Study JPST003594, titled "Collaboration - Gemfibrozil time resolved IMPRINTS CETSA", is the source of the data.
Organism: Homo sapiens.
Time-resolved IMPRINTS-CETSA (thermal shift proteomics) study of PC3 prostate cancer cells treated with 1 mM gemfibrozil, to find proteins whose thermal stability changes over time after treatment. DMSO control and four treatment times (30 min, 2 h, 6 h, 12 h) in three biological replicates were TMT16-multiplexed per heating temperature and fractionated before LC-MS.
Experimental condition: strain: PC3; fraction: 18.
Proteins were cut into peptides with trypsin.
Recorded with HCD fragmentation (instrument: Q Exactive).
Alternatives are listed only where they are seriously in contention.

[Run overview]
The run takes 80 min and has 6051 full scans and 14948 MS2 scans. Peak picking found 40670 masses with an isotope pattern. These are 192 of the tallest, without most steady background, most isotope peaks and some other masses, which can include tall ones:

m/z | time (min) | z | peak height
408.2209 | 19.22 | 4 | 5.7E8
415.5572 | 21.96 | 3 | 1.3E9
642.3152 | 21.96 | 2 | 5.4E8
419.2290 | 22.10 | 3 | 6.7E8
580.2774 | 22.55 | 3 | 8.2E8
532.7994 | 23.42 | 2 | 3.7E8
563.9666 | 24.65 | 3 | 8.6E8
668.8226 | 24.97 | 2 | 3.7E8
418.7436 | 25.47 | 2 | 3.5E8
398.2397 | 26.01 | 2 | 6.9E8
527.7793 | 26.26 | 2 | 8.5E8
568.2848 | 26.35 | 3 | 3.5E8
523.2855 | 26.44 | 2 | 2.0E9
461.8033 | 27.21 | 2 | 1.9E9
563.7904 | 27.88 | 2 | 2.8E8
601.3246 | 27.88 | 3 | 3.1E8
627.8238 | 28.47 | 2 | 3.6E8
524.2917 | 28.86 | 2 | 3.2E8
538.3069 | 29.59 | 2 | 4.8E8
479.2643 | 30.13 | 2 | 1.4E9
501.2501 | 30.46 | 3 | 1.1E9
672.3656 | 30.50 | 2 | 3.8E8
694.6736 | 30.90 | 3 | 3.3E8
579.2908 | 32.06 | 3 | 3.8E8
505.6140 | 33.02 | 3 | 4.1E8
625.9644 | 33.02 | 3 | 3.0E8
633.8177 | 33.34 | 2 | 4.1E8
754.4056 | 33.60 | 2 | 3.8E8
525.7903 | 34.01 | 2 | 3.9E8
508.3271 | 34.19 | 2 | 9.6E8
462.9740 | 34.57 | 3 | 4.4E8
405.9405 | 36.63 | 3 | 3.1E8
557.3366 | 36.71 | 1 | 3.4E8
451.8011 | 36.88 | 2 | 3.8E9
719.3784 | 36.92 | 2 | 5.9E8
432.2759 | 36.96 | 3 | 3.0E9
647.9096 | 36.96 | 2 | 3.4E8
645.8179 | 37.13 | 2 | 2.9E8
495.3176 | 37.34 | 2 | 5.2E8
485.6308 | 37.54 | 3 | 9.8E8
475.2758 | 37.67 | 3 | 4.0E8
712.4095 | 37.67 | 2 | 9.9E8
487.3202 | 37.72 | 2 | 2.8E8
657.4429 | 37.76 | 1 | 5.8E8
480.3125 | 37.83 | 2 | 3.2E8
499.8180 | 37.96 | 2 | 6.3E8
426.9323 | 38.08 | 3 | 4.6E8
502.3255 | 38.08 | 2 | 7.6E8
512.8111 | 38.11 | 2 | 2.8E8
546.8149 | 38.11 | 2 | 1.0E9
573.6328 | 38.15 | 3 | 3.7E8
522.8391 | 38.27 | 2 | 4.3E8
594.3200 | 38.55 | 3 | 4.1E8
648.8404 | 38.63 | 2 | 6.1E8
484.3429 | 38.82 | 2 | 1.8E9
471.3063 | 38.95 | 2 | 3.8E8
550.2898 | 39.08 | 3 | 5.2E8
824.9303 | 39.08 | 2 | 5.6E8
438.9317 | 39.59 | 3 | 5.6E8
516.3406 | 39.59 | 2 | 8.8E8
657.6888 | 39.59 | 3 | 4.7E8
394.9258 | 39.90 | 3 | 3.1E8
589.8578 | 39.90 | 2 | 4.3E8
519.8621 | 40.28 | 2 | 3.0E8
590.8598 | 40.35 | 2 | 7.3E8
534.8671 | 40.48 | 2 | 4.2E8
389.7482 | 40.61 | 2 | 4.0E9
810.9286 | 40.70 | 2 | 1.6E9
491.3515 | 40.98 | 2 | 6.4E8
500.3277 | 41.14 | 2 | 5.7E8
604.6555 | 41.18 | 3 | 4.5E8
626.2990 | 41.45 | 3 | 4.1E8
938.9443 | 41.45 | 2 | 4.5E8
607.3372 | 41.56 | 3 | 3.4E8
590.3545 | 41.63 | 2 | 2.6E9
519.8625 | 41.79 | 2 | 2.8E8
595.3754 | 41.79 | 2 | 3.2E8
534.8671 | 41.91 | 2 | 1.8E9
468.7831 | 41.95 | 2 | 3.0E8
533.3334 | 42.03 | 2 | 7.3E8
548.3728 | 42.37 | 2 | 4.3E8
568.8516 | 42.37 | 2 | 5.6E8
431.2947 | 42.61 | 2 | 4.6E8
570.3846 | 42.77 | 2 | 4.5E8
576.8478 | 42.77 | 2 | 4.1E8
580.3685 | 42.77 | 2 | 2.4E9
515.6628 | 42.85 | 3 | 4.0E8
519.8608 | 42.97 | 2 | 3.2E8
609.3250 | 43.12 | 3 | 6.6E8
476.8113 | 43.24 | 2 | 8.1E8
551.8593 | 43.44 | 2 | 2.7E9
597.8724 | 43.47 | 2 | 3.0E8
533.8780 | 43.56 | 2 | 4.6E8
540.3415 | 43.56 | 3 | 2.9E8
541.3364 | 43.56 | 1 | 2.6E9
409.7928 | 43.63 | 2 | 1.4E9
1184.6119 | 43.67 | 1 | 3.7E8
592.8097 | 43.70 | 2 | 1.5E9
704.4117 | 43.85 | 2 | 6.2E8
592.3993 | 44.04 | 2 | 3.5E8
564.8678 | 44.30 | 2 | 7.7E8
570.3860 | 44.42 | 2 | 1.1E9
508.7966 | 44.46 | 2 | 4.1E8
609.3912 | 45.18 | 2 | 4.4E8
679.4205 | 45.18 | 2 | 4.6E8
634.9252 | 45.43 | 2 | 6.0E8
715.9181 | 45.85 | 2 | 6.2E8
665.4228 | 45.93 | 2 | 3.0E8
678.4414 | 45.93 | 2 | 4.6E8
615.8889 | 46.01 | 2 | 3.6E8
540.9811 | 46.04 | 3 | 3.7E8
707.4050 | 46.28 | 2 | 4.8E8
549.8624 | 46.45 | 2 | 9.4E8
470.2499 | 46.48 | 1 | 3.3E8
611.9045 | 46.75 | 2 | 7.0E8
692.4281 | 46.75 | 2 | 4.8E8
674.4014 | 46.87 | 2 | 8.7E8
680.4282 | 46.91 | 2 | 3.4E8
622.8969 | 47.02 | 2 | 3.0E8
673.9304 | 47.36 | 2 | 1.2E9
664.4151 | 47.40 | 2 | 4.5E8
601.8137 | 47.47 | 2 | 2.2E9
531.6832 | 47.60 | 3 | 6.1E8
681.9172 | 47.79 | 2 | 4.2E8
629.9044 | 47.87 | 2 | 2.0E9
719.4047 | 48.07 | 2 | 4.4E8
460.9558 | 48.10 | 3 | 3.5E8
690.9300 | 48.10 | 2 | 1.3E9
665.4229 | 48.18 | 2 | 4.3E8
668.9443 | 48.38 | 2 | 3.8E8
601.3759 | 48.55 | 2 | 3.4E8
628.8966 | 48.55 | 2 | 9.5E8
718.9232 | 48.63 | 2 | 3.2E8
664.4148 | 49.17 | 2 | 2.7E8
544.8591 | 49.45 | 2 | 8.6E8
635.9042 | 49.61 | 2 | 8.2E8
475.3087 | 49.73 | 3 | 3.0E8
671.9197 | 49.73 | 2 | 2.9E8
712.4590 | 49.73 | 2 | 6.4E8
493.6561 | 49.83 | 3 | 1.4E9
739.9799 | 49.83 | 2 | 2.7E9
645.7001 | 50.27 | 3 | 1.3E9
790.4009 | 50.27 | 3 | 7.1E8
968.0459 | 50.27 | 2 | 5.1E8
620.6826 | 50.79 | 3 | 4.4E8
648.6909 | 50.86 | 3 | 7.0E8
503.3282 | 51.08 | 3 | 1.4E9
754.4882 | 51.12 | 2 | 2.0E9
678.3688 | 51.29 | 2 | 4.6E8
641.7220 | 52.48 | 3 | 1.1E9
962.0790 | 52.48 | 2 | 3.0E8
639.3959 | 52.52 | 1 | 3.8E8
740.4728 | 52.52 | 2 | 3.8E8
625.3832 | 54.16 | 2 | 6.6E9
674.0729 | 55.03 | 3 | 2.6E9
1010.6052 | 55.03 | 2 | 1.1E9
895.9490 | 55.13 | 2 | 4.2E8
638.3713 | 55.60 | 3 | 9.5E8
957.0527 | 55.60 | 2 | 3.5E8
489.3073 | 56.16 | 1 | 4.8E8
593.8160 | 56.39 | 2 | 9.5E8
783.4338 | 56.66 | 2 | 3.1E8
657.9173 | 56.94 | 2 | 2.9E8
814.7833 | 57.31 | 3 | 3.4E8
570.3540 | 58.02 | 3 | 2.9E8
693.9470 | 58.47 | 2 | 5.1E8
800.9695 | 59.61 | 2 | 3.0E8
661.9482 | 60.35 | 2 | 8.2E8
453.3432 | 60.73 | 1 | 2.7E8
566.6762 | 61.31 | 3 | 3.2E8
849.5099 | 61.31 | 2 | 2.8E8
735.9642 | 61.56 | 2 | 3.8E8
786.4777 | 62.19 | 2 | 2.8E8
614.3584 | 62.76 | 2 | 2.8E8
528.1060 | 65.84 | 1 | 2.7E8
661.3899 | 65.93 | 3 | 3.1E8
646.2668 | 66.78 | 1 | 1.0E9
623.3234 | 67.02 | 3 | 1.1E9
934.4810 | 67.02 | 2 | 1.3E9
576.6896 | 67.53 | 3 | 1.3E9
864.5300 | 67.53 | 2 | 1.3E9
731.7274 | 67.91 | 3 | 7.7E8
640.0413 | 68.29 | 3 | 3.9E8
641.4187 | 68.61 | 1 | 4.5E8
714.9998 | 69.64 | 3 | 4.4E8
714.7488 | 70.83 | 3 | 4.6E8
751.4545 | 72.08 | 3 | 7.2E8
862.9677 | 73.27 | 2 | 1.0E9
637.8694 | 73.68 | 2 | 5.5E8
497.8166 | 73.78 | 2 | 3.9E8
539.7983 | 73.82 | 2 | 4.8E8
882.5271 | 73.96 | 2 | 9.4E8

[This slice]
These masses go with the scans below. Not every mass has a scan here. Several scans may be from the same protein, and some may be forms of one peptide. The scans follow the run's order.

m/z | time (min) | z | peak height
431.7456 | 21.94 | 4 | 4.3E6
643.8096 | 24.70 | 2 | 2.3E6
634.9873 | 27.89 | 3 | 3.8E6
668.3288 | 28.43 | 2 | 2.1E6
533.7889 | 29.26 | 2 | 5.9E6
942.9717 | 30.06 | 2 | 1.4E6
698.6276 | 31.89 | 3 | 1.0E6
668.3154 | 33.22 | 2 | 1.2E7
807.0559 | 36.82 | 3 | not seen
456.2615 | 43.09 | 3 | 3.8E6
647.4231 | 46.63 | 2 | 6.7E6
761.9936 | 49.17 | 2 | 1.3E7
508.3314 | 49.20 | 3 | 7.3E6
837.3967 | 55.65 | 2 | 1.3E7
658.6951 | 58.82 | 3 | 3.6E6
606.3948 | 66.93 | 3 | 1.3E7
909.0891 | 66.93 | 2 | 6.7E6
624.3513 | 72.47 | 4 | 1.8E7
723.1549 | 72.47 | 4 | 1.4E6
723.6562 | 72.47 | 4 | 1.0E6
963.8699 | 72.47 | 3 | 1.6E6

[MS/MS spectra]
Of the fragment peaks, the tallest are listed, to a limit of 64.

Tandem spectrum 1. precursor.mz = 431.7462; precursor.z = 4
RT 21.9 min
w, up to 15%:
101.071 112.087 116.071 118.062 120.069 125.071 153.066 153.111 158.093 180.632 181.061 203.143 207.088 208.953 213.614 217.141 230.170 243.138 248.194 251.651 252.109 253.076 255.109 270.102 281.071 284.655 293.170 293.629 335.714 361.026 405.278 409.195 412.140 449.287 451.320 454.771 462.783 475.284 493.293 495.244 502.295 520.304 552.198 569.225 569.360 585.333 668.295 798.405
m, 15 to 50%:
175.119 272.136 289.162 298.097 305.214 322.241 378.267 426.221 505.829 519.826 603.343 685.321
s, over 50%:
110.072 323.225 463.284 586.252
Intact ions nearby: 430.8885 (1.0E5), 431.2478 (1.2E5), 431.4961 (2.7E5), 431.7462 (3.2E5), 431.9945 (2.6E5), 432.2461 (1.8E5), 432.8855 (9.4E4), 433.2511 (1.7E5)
Proposed sequence: unidentified

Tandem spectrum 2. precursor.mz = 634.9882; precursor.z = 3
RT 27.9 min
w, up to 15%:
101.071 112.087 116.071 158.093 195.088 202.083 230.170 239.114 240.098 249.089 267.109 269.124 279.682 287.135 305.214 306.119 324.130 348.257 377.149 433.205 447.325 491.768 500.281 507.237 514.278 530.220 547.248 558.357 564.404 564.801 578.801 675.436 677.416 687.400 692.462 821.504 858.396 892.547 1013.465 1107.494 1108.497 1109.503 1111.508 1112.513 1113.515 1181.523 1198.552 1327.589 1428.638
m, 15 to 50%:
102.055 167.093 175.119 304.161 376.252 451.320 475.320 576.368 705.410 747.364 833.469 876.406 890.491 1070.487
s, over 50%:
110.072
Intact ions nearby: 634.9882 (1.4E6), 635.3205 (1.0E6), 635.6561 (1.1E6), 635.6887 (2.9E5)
Proposed sequence: [+304.2071]-AVTEQGHELSNEER (99%)
Protein: 14-3-3 protein beta/alpha (YWHAB, P31946)
Peak labels:
| m/z | ion |
|---|---|
| 175.119 | y1 |
| 304.161 | y2 |
| 433.205 | y3 |
| 547.248 | y4 |
| 747.364 | y6 |
| 876.406 | y7 |
| 1013.465 | y8 |
| 507.237 | y8^2 |
| 1070.487 | y9 |
| 1198.552 | y10 |
| 1327.589 | y11 |
| 1428.638 | y12 |
| 376.252 | b1 |
| 475.320 | b2 |
| 576.368 | b3 |
| 705.410 | b4 |
| 833.469 | b5 |
| 890.491 | b6 |
| 514.278 | b7^2 |
| 578.801 | b8^2 |
| 158.093 | y1-NH3 |
| 287.135 | y2-NH3 |
| 530.220 | y4-NH3 |
| 858.396 | y7-H2O |
| 1181.523 | y10-NH3 |
| 558.357 | b3-H2O |
| 687.400 | b4-H2O |
| 348.257 | a1 |
| 447.325 | a2 |
| 677.416 | a4 |
| 167.093 | GH-CO internal |
| 195.088 | GH internal |
| 202.083 | SN internal |
| 239.114 | HE-CO internal |
| 267.109 | HE internal |
| 306.119 | GHE-H2O internal |
| 324.130 | GHE internal |
| 101.071 | immonium Q |
| 102.055 | immonium E |
| 110.072 | immonium H |
| 112.087 | immonium R-NH3 |
| 305.214 | whole tag |

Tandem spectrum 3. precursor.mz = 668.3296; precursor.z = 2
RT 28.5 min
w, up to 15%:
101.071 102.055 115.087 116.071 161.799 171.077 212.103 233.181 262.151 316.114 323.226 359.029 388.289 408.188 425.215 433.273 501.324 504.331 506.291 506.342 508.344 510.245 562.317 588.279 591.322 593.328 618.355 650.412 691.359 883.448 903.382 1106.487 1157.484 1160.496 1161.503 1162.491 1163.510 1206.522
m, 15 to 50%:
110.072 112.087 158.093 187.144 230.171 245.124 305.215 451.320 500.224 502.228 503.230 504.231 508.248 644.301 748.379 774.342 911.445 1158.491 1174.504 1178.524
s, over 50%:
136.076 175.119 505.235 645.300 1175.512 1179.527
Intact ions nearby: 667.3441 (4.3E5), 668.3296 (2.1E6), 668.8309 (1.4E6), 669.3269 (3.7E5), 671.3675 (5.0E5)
Proposed sequence: [+304.2071]-QEEGYYSR (99%)
Protein: Afadin (AFDN, P55196)
Peak labels:
| m/z | ion |
|---|---|
| 175.119 | y1 |
| 262.151 | y2 |
| 425.215 | y3 |
| 588.279 | y4 |
| 645.300 | y5 |
| 774.342 | y6 |
| 903.382 | y7 |
| 433.273 | b1 |
| 562.317 | b2 |
| 691.359 | b3 |
| 748.379 | b4 |
| 911.445 | b5 |
| 158.093 | y1-NH3 |
| 245.124 | y2-NH3 |
| 408.188 | y3-NH3 |
| 883.448 | a5 |
| 316.114 | EEG internal |
| 101.071 | immonium Q |
| 102.055 | immonium E |
| 112.087 | immonium R-NH3 |
| 136.076 | immonium Y |
| 305.215 | whole tag |

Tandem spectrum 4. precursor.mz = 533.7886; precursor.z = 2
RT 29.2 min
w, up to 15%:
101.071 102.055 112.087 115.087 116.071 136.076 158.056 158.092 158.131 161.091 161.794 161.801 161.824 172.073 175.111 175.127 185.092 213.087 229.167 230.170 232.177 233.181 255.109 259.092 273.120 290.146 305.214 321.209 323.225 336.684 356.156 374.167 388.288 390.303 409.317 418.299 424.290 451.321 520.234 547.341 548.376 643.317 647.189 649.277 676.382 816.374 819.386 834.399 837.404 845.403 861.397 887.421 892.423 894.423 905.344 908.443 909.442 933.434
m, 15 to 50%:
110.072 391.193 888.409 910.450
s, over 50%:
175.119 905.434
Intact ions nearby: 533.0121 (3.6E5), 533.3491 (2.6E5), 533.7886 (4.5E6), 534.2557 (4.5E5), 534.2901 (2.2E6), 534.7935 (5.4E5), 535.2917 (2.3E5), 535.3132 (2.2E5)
Proposed sequence: unknown

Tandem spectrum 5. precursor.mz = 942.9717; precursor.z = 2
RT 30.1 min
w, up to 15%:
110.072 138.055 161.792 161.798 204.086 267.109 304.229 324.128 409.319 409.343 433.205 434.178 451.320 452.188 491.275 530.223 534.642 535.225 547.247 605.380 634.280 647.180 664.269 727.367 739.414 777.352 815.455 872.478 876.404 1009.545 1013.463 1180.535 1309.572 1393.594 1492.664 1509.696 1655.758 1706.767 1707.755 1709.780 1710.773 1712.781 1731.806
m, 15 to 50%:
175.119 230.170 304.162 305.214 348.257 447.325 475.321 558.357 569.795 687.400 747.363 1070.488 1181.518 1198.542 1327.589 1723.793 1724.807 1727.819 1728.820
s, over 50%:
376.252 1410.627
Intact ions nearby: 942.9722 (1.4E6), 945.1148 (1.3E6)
Compared with scan 2, this peptide measures about 18.01 Da lighter. Shared peaks include that scan's y3, y4, y6, y7, y8, y9, y10 and y11. Shifted by that mass, divided by the ion's charge: scan 2's b3 to 558.357, b4 to 687.400, b5 to 815.455, b6 to 872.478, b8^2 to 569.795.
Proposed sequence: [+304.2071]-AVT[-18.0106]EQGHELSNEER (90%)
Protein: 14-3-3 protein beta/alpha (YWHAB, P31946)
Peak labels:
| m/z | ion |
|---|---|
| 175.119 | y1 |
| 304.162 | y2 |
| 433.205 | y3 |
| 547.247 | y4 |
| 634.280 | y5 |
| 747.363 | y6 |
| 876.404 | y7 |
| 1013.463 | y8 |
| 1070.488 | y9 |
| 1198.542 | y10 |
| 1327.589 | y11 |
| 1410.627 | y12 |
| 1509.696 | y13 |
| 376.252 | b1 |
| 475.321 | b2 |
| 558.357 | b3 |
| 687.400 | b4 |
| 815.455 | b5 |
| 872.478 | b6 |
| 1009.545 | b7 |
| 569.795 | b8^2 |
| 530.223 | y4-NH3 |
| 1180.535 | y10-H2O |
| 1181.518 | y10-NH3 |
| 1309.572 | y11-H2O |
| 1393.594 | y12-NH3 |
| 1492.664 | y13-NH3 |
| 348.257 | a1 |
| 447.325 | a2 |
| 267.109 | HE internal |
| 324.128 | GHE internal |
| 452.188 | EQGH internal |
| 110.072 | immonium H |
| 305.214 | whole tag |

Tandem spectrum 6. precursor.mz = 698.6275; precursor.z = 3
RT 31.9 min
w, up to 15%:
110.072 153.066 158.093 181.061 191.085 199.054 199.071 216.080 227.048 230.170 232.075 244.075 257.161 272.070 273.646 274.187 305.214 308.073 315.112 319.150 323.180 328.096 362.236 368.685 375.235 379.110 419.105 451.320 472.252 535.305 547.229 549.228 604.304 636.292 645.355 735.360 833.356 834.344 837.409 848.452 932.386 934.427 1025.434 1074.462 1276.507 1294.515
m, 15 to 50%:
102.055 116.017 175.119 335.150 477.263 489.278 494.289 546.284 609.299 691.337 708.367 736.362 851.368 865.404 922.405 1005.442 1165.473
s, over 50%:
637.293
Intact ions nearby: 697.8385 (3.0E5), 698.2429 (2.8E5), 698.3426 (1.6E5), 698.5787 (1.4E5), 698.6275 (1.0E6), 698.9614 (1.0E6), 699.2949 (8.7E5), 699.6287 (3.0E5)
Proposed sequence: [+304.2071]-GDC[+57.0215]VEC[+57.0215]M[+15.9949]AC[+57.0215]SDNTVR (99%)
Protein: Mannose-6-phosphate isomerase (MPI, P34949)
Peak labels:
| m/z | ion |
|---|---|
| 175.119 | y1 |
| 274.187 | y2 |
| 375.235 | y3 |
| 489.278 | y4 |
| 604.304 | y5 |
| 691.337 | y6 |
| 851.368 | y7 |
| 922.405 | y8 |
| 362.236 | b1 |
| 477.263 | b2 |
| 637.293 | b3 |
| 736.362 | b4 |
| 865.404 | b5 |
| 1025.434 | b6 |
| 158.093 | y1-NH3 |
| 257.161 | y2-NH3 |
| 472.252 | y4-NH3 |
| 833.356 | y7-H2O |
| 834.344 | y7-NH3 |
| 1005.442 | y9-CH4SO |
| 1165.473 | y10-CH4SO |
| 1294.515 | y11-CH4SO |
| 609.299 | a3 |
| 708.367 | a4 |
| 837.409 | a5 |
| 232.075 | AC[+57.0215] internal |
| 308.073 | C[+57.0215]M[+15.9949] internal |
| 379.110 | C[+57.0215]M[+15.9949]A internal |
| 102.055 | immonium E |
| 305.214 | whole tag |

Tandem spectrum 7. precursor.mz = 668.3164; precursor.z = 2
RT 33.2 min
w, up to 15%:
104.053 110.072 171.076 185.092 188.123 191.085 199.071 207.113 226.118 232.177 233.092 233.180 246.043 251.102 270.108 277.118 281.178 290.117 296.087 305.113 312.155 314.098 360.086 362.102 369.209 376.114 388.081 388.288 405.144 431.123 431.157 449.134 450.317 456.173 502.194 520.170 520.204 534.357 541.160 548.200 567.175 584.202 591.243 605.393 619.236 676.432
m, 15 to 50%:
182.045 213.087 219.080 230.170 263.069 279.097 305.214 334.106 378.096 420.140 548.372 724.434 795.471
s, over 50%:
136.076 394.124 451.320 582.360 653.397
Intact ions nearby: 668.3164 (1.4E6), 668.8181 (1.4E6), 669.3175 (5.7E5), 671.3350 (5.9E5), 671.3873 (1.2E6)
Proposed sequence: YDDM[+15.9949]AAAMK[+304.2071] (99%)
Protein: 14-3-3 protein beta/alpha (YWHAB, P31946) (or a close relative)
Peak labels:
| m/z | ion |
|---|---|
| 451.320 | y1 |
| 582.360 | y2 |
| 653.397 | y3 |
| 724.434 | y4 |
| 795.471 | y5 |
| 279.097 | b2 |
| 394.124 | b3 |
| 541.160 | b4 |
| 376.114 | b3-H2O |
| 548.200 | b5-CH4SO |
| 619.236 | b6-CH4SO |
| 251.102 | a2 |
| 191.085 | M[+15.9949]A-CO internal |
| 219.080 | M[+15.9949]A internal |
| 263.069 | DM[+15.9949] internal |
| 290.117 | M[+15.9949]AA internal |
| 334.106 | DM[+15.9949]A internal |
| 378.096 | DDM[+15.9949] internal |
| 405.144 | DM[+15.9949]AA internal |
| 449.134 | DDM[+15.9949]A internal |
| 104.053 | immonium M |
| 136.076 | immonium Y |
| 305.214 | whole tag |

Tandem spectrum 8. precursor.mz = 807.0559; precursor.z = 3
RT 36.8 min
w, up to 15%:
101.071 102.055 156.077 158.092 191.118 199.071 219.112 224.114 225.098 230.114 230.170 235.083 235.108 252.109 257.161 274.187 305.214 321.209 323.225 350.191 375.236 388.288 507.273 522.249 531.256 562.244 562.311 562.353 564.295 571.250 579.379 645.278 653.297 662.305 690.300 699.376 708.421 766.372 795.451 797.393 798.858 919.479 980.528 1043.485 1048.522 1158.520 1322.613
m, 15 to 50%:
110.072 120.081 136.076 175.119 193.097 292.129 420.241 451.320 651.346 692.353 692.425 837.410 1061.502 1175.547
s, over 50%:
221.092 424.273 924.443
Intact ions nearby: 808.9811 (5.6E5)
Proposed sequence: [+304.2071]-N[+0.9840]SGQNLEEDM[+15.9949]GQSEQK[+304.2071] (90%)
Protein: GrpE protein homolog 1, mitochondrial (GRPEL1, Q9HAV7)
Peak labels:
| m/z | ion |
|---|---|
| 451.320 | y1 |
| 579.379 | y2 |
| 708.421 | y3 |
| 795.451 | y4 |
| 980.528 | y6 |
| 420.241 | b1 |
| 507.273 | b2 |
| 564.295 | b3 |
| 692.353 | b4 |
| 919.479 | b6 |
| 1048.522 | b7 |
| 562.353 | y2-NH3 |
| 101.071 | immonium Q |
| 102.055 | immonium E |
| 305.214 | whole tag |

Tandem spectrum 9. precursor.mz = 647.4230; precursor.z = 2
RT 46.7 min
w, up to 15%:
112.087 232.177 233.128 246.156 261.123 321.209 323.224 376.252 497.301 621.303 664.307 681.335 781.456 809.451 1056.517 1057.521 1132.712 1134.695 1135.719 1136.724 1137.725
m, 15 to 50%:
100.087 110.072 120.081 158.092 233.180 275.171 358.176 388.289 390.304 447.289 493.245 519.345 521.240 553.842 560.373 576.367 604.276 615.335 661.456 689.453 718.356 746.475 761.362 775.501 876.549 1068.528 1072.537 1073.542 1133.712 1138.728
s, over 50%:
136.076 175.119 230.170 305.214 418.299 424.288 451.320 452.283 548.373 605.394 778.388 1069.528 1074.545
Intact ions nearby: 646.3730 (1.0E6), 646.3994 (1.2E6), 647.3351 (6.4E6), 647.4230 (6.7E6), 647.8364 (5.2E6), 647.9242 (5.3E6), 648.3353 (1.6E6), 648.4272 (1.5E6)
Proposed sequence: [+304.2071]-LTGIGPK[+304.2071] (99%)
Protein: Calmodulin-regulated spectrin-associated protein 2 (CAMSAP2, Q08AD1)
Peak labels:
| m/z | ion |
|---|---|
| 451.320 | y1 |
| 548.373 | y2 |
| 605.394 | y3 |
| 775.501 | y5 |
| 876.549 | y6 |
| 418.299 | b1 |
| 519.345 | b2 |
| 576.367 | b3 |
| 689.453 | b4 |
| 746.475 | b5 |
| 390.304 | a1 |
| 661.456 | a4 |
| 305.214 | whole tag |

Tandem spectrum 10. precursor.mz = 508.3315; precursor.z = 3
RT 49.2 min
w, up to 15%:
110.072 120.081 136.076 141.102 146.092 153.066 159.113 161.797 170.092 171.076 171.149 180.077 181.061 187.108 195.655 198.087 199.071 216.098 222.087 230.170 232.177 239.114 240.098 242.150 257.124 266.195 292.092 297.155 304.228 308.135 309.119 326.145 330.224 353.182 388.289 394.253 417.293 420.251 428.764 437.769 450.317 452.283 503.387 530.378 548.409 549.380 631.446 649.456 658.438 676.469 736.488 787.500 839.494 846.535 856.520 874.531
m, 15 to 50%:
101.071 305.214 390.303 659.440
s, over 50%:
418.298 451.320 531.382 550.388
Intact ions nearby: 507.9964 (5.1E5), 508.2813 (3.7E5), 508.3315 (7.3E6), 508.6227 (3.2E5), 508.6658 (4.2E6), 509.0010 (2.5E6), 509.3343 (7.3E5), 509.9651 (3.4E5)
Proposed sequence: [+304.2071]-ILQQSVVK[+304.2071] (99%)
Protein: Phosducin-like protein 3 (PDCL3, Q9H2J4)
Peak labels:
| m/z | ion |
|---|---|
| 451.320 | y1 |
| 550.388 | y2 |
| 649.456 | y3 |
| 736.488 | y4 |
| 418.298 | b1 |
| 531.382 | b2 |
| 659.440 | b3 |
| 787.500 | b4 |
| 874.531 | b5 |
| 846.535 | y5-H2O |
| 856.520 | b5-H2O |
| 390.303 | a1 |
| 503.387 | a2 |
| 631.446 | a3 |
| 159.113 | SV-CO internal |
| 187.108 | SV internal |
| 198.087 | QS-H2O internal |
| 216.098 | QS internal |
| 242.150 | LQ internal |
| 257.124 | QQ internal |
| 101.071 | immonium Q |
| 305.214 | whole tag |

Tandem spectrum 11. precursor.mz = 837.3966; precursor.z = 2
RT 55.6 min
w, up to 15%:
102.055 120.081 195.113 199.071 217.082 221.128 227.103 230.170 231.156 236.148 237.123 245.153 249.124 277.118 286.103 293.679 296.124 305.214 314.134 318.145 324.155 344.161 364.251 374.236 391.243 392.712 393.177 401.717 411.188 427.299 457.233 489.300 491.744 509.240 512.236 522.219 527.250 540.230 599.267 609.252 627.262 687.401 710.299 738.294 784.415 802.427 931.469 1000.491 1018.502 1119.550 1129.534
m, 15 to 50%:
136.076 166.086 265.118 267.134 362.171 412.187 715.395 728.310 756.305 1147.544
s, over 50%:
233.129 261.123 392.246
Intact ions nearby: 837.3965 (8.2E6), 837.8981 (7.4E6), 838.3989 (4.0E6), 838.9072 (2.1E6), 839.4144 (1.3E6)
Proposed sequence: [+304.2071]-SPPESESEPYTF (99%)
Protein: CUB domain-containing protein 1 (CDCP1, Q9H5V8)
Peak labels:
| m/z | ion |
|---|---|
| 166.086 | y1 |
| 267.134 | y2 |
| 527.250 | y4 |
| 392.246 | b1 |
| 489.300 | b2 |
| 715.395 | b4 |
| 802.427 | b5 |
| 931.469 | b6 |
| 1018.502 | b7 |
| 1147.544 | b8 |
| 249.124 | y2-H2O |
| 412.187 | y3-H2O |
| 509.240 | y4-H2O |
| 784.415 | b5-H2O |
| 1000.491 | b7-H2O |
| 1129.534 | b8-H2O |
| 364.251 | a1 |
| 687.401 | a4 |
| 1119.550 | a8 |
| 296.124 | PES-H2O internal |
| 314.134 | PES internal |
| 324.155 | PPE internal |
| 344.161 | PYT-H2O internal |
| 362.171 | PYT internal |
| 411.188 | PPES internal |
| 540.230 | PPESE internal |
| 627.262 | PPESES internal |
| 102.055 | immonium E |
| 120.081 | immonium F |
| 136.076 | immonium Y |
| 305.214 | whole tag |

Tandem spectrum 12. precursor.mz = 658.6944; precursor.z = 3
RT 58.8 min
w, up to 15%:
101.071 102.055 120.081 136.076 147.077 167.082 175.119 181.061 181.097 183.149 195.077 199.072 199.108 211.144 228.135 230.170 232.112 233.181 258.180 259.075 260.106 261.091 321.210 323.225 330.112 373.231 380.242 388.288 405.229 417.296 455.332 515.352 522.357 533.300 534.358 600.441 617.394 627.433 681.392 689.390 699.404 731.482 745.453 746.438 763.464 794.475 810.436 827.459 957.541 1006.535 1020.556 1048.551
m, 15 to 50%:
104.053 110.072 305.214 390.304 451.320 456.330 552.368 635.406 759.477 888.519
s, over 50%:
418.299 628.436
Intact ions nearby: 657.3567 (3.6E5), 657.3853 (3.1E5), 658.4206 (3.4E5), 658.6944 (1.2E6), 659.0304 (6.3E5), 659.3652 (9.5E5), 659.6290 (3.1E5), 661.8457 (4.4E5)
Proposed sequence: [+304.2071]-LPLMEC[+57.0215]VQM[+15.9949]TK[+304.2071] (99%)
Protein: ATP-dependent 6-phosphofructokinase, liver type (PFKL, P17858)
Peak labels:
| m/z | ion |
|---|---|
| 451.320 | y1 |
| 552.368 | y2 |
| 699.404 | y3 |
| 827.459 | y4 |
| 418.299 | b1 |
| 515.352 | b2 |
| 628.436 | b3 |
| 759.477 | b4 |
| 888.519 | b5 |
| 1048.551 | b6 |
| 534.358 | y2-H2O |
| 635.406 | y3-CH4SO |
| 681.392 | y3-H2O |
| 763.464 | y4-CH4SO |
| 810.436 | y4-NH3 |
| 405.229 | y4-H2O^2 |
| 390.304 | a1 |
| 600.441 | a3 |
| 731.482 | a4 |
| 1020.556 | a6 |
| 183.149 | PL-CO internal |
| 211.144 | PL internal |
| 228.135 | VQ internal |
| 232.112 | C[+57.0215]V-CO internal |
| 260.106 | C[+57.0215]V internal |
| 261.091 | ME internal |
| 101.071 | immonium Q |
| 102.055 | immonium E |
| 104.053 | immonium M |
| 305.214 | whole tag |

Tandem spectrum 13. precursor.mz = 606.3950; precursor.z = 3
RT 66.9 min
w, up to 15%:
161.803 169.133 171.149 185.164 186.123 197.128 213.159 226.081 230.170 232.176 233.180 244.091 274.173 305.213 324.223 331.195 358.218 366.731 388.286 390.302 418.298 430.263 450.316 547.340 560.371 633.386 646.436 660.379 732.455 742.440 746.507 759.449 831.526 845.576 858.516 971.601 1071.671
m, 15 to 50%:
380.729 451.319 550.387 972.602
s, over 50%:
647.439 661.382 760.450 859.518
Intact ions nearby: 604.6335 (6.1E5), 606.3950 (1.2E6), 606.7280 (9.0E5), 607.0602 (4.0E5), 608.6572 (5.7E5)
Proposed sequence: [+304.2071]-IENVVLVVPVK[+304.2071] (99%)
Protein: Xaa-Pro aminopeptidase 1 (XPNPEP1, Q9NQW7)
Peak labels:
| m/z | ion |
|---|---|
| 451.319 | y1 |
| 550.387 | y2 |
| 647.439 | y3 |
| 324.223 | y3^2 |
| 746.507 | y4 |
| 845.576 | y5 |
| 418.298 | b1 |
| 547.340 | b2 |
| 661.382 | b3 |
| 760.450 | b4 |
| 859.518 | b5 |
| 972.602 | b6 |
| 1071.671 | b7 |
| 742.440 | b4-H2O |
| 390.302 | a1 |
| 633.386 | a3 |
| 732.455 | a4 |
| 831.526 | a5 |
| 169.133 | VP-CO internal |
| 185.164 | VL-CO internal |
| 197.128 | VP internal |
| 213.159 | VL internal |
| 226.081 | EN-H2O internal |
| 244.091 | EN internal |
| 305.213 | whole tag |

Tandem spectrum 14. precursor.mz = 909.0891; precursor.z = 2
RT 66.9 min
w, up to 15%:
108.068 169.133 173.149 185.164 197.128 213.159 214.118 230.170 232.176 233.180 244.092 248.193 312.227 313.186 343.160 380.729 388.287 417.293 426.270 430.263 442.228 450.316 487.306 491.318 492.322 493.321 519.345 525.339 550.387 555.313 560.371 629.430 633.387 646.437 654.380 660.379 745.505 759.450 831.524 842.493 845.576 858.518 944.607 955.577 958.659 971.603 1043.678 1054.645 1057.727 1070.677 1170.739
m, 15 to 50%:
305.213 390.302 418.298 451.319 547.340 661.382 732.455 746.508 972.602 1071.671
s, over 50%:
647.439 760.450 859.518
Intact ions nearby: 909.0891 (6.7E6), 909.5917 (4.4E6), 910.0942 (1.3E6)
Same neutral mass as scan 13, at another charge and at about the same time. The peaks in common include that scan's b5, b6, b7, y1, y2, y3, y4 and y5.
Proposed sequence: [+304.2071]-IENVVLVVPVK[+304.2071] (99%)
Protein: Xaa-Pro aminopeptidase 1 (XPNPEP1, Q9NQW7)
Peak labels:
| m/z | ion |
|---|---|
| 451.319 | y1 |
| 550.387 | y2 |
| 647.439 | y3 |
| 746.508 | y4 |
| 845.576 | y5 |
| 958.659 | y6 |
| 1057.727 | y7 |
| 418.298 | b1 |
| 547.340 | b2 |
| 661.382 | b3 |
| 760.450 | b4 |
| 859.518 | b5 |
| 972.602 | b6 |
| 1071.671 | b7 |
| 1170.739 | b8 |
| 629.430 | y3-H2O |
| 842.493 | b5-NH3 |
| 955.577 | b6-NH3 |
| 1054.645 | b7-NH3 |
| 390.302 | a1 |
| 519.345 | a2 |
| 633.387 | a3 |
| 732.455 | a4 |
| 831.524 | a5 |
| 944.607 | a6 |
| 1043.678 | a7 |
| 169.133 | VP-CO internal |
| 185.164 | VL-CO internal |
| 197.128 | VP internal |
| 213.159 | VL internal |
| 214.118 | NV internal |
| 244.092 | EN internal |
| 312.227 | VVL internal |
| 313.186 | NVV internal |
| 343.160 | ENV internal |
| 426.270 | NVVL internal |
| 442.228 | ENVV internal |
| 305.213 | whole tag |

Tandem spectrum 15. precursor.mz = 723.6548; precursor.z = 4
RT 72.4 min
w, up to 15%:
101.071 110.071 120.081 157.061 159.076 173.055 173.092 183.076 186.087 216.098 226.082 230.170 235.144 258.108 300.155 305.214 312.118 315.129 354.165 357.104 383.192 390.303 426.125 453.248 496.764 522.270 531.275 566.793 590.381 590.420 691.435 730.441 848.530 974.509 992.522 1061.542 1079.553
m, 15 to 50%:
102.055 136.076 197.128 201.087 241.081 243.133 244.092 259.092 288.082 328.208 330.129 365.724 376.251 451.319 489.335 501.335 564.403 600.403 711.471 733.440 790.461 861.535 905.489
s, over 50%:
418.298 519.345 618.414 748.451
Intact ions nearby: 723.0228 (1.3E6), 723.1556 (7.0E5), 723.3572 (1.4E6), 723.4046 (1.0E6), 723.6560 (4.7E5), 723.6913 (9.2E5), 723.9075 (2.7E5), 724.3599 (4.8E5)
Proposed sequence: [+304.2071]-AITTGLQEYVEAVSFQHFIK[+304.2071] as its M+2 isotope (85%) or [+304.2071]-AITTGLQEYVEAVSFQ[+0.9840]HFIK[+304.2071] as its M+1 isotope (10%) or [+304.2071]-AITTGLQ[+0.9840]EYVEAVSFQHFIK[+304.2071] as its M+1 isotope (5%)
The 1 Da shift has two readings: isotope or deamidation.
Protein: Translin-associated protein X (TSNAX, Q99598)
Peak labels under the best match:
| m/z | ion |
|---|---|
| 451.319 | y1 |
| 564.403 | y2 |
| 711.471 | y3 |
| 848.530 | y4 |
| 376.251 | b1 |
| 489.335 | b2 |
| 590.381 | b3 |
| 691.435 | b4 |
| 748.451 | b5 |
| 861.535 | b6 |
| 730.441 | b5-H2O |
| 300.155 | VEA internal |
| 101.071 | immonium Q |
| 102.055 | immonium E |
| 110.071 | immonium H |
| 120.081 | immonium F |
| 136.076 | immonium Y |
| 305.214 | whole tag |

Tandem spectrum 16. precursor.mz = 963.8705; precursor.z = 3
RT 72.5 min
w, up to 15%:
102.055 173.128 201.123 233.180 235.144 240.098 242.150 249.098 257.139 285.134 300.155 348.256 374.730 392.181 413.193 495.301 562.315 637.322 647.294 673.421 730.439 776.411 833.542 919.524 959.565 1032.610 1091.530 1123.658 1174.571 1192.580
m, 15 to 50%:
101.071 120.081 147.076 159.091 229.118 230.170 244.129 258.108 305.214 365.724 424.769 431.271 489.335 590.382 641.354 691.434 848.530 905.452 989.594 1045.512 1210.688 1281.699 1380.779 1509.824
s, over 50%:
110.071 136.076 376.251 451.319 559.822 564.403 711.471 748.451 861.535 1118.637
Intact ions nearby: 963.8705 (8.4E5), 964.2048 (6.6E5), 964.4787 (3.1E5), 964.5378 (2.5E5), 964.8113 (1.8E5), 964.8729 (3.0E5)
Proposed sequence: [+304.2071]-AITTGLQEYVEAVSFQHFIK[+304.2071] (99%)
Protein: Translin-associated protein X (TSNAX, Q99598)
Peak labels:
| m/z | ion |
|---|---|
| 451.319 | y1 |
| 564.403 | y2 |
| 711.471 | y3 |
| 848.530 | y4 |
| 424.769 | y4^2 |
| 1123.658 | y6 |
| 1210.688 | y7 |
| 376.251 | b1 |
| 489.335 | b2 |
| 590.382 | b3 |
| 691.434 | b4 |
| 748.451 | b5 |
| 861.535 | b6 |
| 989.594 | b7 |
| 1118.637 | b8 |
| 1281.699 | b9 |
| 1380.779 | b10 |
| 959.565 | y5-NH3 |
| 673.421 | b4-H2O |
| 730.439 | b5-H2O |
| 348.256 | a1 |
| 833.542 | a6 |
| 201.123 | VE-CO internal |
| 229.118 | VE internal |
| 240.098 | QE-H2O internal |
| 242.150 | LQ internal |
| 257.139 | HF-CO internal |
| 258.108 | QE internal |
| 285.134 | HF internal |
| 300.155 | VEA internal |
| 392.181 | EYV internal |
| 413.193 | FQH internal |
| 101.071 | immonium Q |
| 102.055 | immonium E |
| 110.071 | immonium H |
| 120.081 | immonium F |
| 136.076 | immonium Y |
| 305.214 | whole tag |

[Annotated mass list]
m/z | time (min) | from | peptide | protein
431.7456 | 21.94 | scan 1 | unknown | -
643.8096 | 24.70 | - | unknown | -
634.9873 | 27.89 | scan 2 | [+304.2071]-AVTEQGHELSNEER | YWHAB
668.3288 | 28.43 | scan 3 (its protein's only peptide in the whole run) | [+304.2071]-QEEGYYSR | AFDN (rests on one peptide)
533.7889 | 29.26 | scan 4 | unknown | -
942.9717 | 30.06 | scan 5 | [+304.2071]-AVT[-18.0106]EQGHELSNEER | YWHAB
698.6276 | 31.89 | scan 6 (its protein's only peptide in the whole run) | [+304.2071]-GDC[+57.0215]VEC[+57.0215]M[+15.9949]AC[+57.0215]SDNTVR | MPI (rests on one peptide)
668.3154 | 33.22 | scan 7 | YDDM[+15.9949]AAAMK[+304.2071] | YWHAB (or a close relative)
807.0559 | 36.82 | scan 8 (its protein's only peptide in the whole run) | [+304.2071]-N[+0.9840]SGQNLEEDM[+15.9949]GQSEQK[+304.2071] | GRPEL1 (rests on one peptide)
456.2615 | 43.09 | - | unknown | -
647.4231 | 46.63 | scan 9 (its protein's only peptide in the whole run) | [+304.2071]-LTGIGPK[+304.2071] | CAMSAP2 (rests on one peptide)
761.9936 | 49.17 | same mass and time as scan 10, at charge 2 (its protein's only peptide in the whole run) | [+304.2071]-ILQQSVVK[+304.2071] | PDCL3 (rests on one peptide)
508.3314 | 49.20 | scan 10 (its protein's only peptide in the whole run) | [+304.2071]-ILQQSVVK[+304.2071] | PDCL3 (rests on one peptide)
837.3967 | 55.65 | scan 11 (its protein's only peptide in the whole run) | [+304.2071]-SPPESESEPYTF | CDCP1 (rests on one peptide)
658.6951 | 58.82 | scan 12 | [+304.2071]-LPLMEC[+57.0215]VQM[+15.9949]TK[+304.2071] | PFKL
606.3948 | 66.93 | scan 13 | [+304.2071]-IENVVLVVPVK[+304.2071] | XPNPEP1
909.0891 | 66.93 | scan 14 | [+304.2071]-IENVVLVVPVK[+304.2071] | XPNPEP1
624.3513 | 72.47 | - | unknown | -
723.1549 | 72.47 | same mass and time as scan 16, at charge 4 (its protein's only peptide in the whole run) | [+304.2071]-AITTGLQEYVEAVSFQHFIK[+304.2071] | TSNAX (rests on one peptide)
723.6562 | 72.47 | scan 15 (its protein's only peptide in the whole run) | [+304.2071]-AITTGLQEYVEAVSFQHFIK[+304.2071] as its M+2 isotope | TSNAX (rests on one peptide)
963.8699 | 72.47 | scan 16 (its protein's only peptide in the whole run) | [+304.2071]-AITTGLQEYVEAVSFQHFIK[+304.2071] | TSNAX (rests on one peptide)

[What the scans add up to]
- Scans 2, 5 and 7: 2 peptides of 14-3-3 protein beta/alpha (YWHAB, P31946). These scans cover residues 21-43 of its 246 residues. 1 of the peptides could also come from a close relative.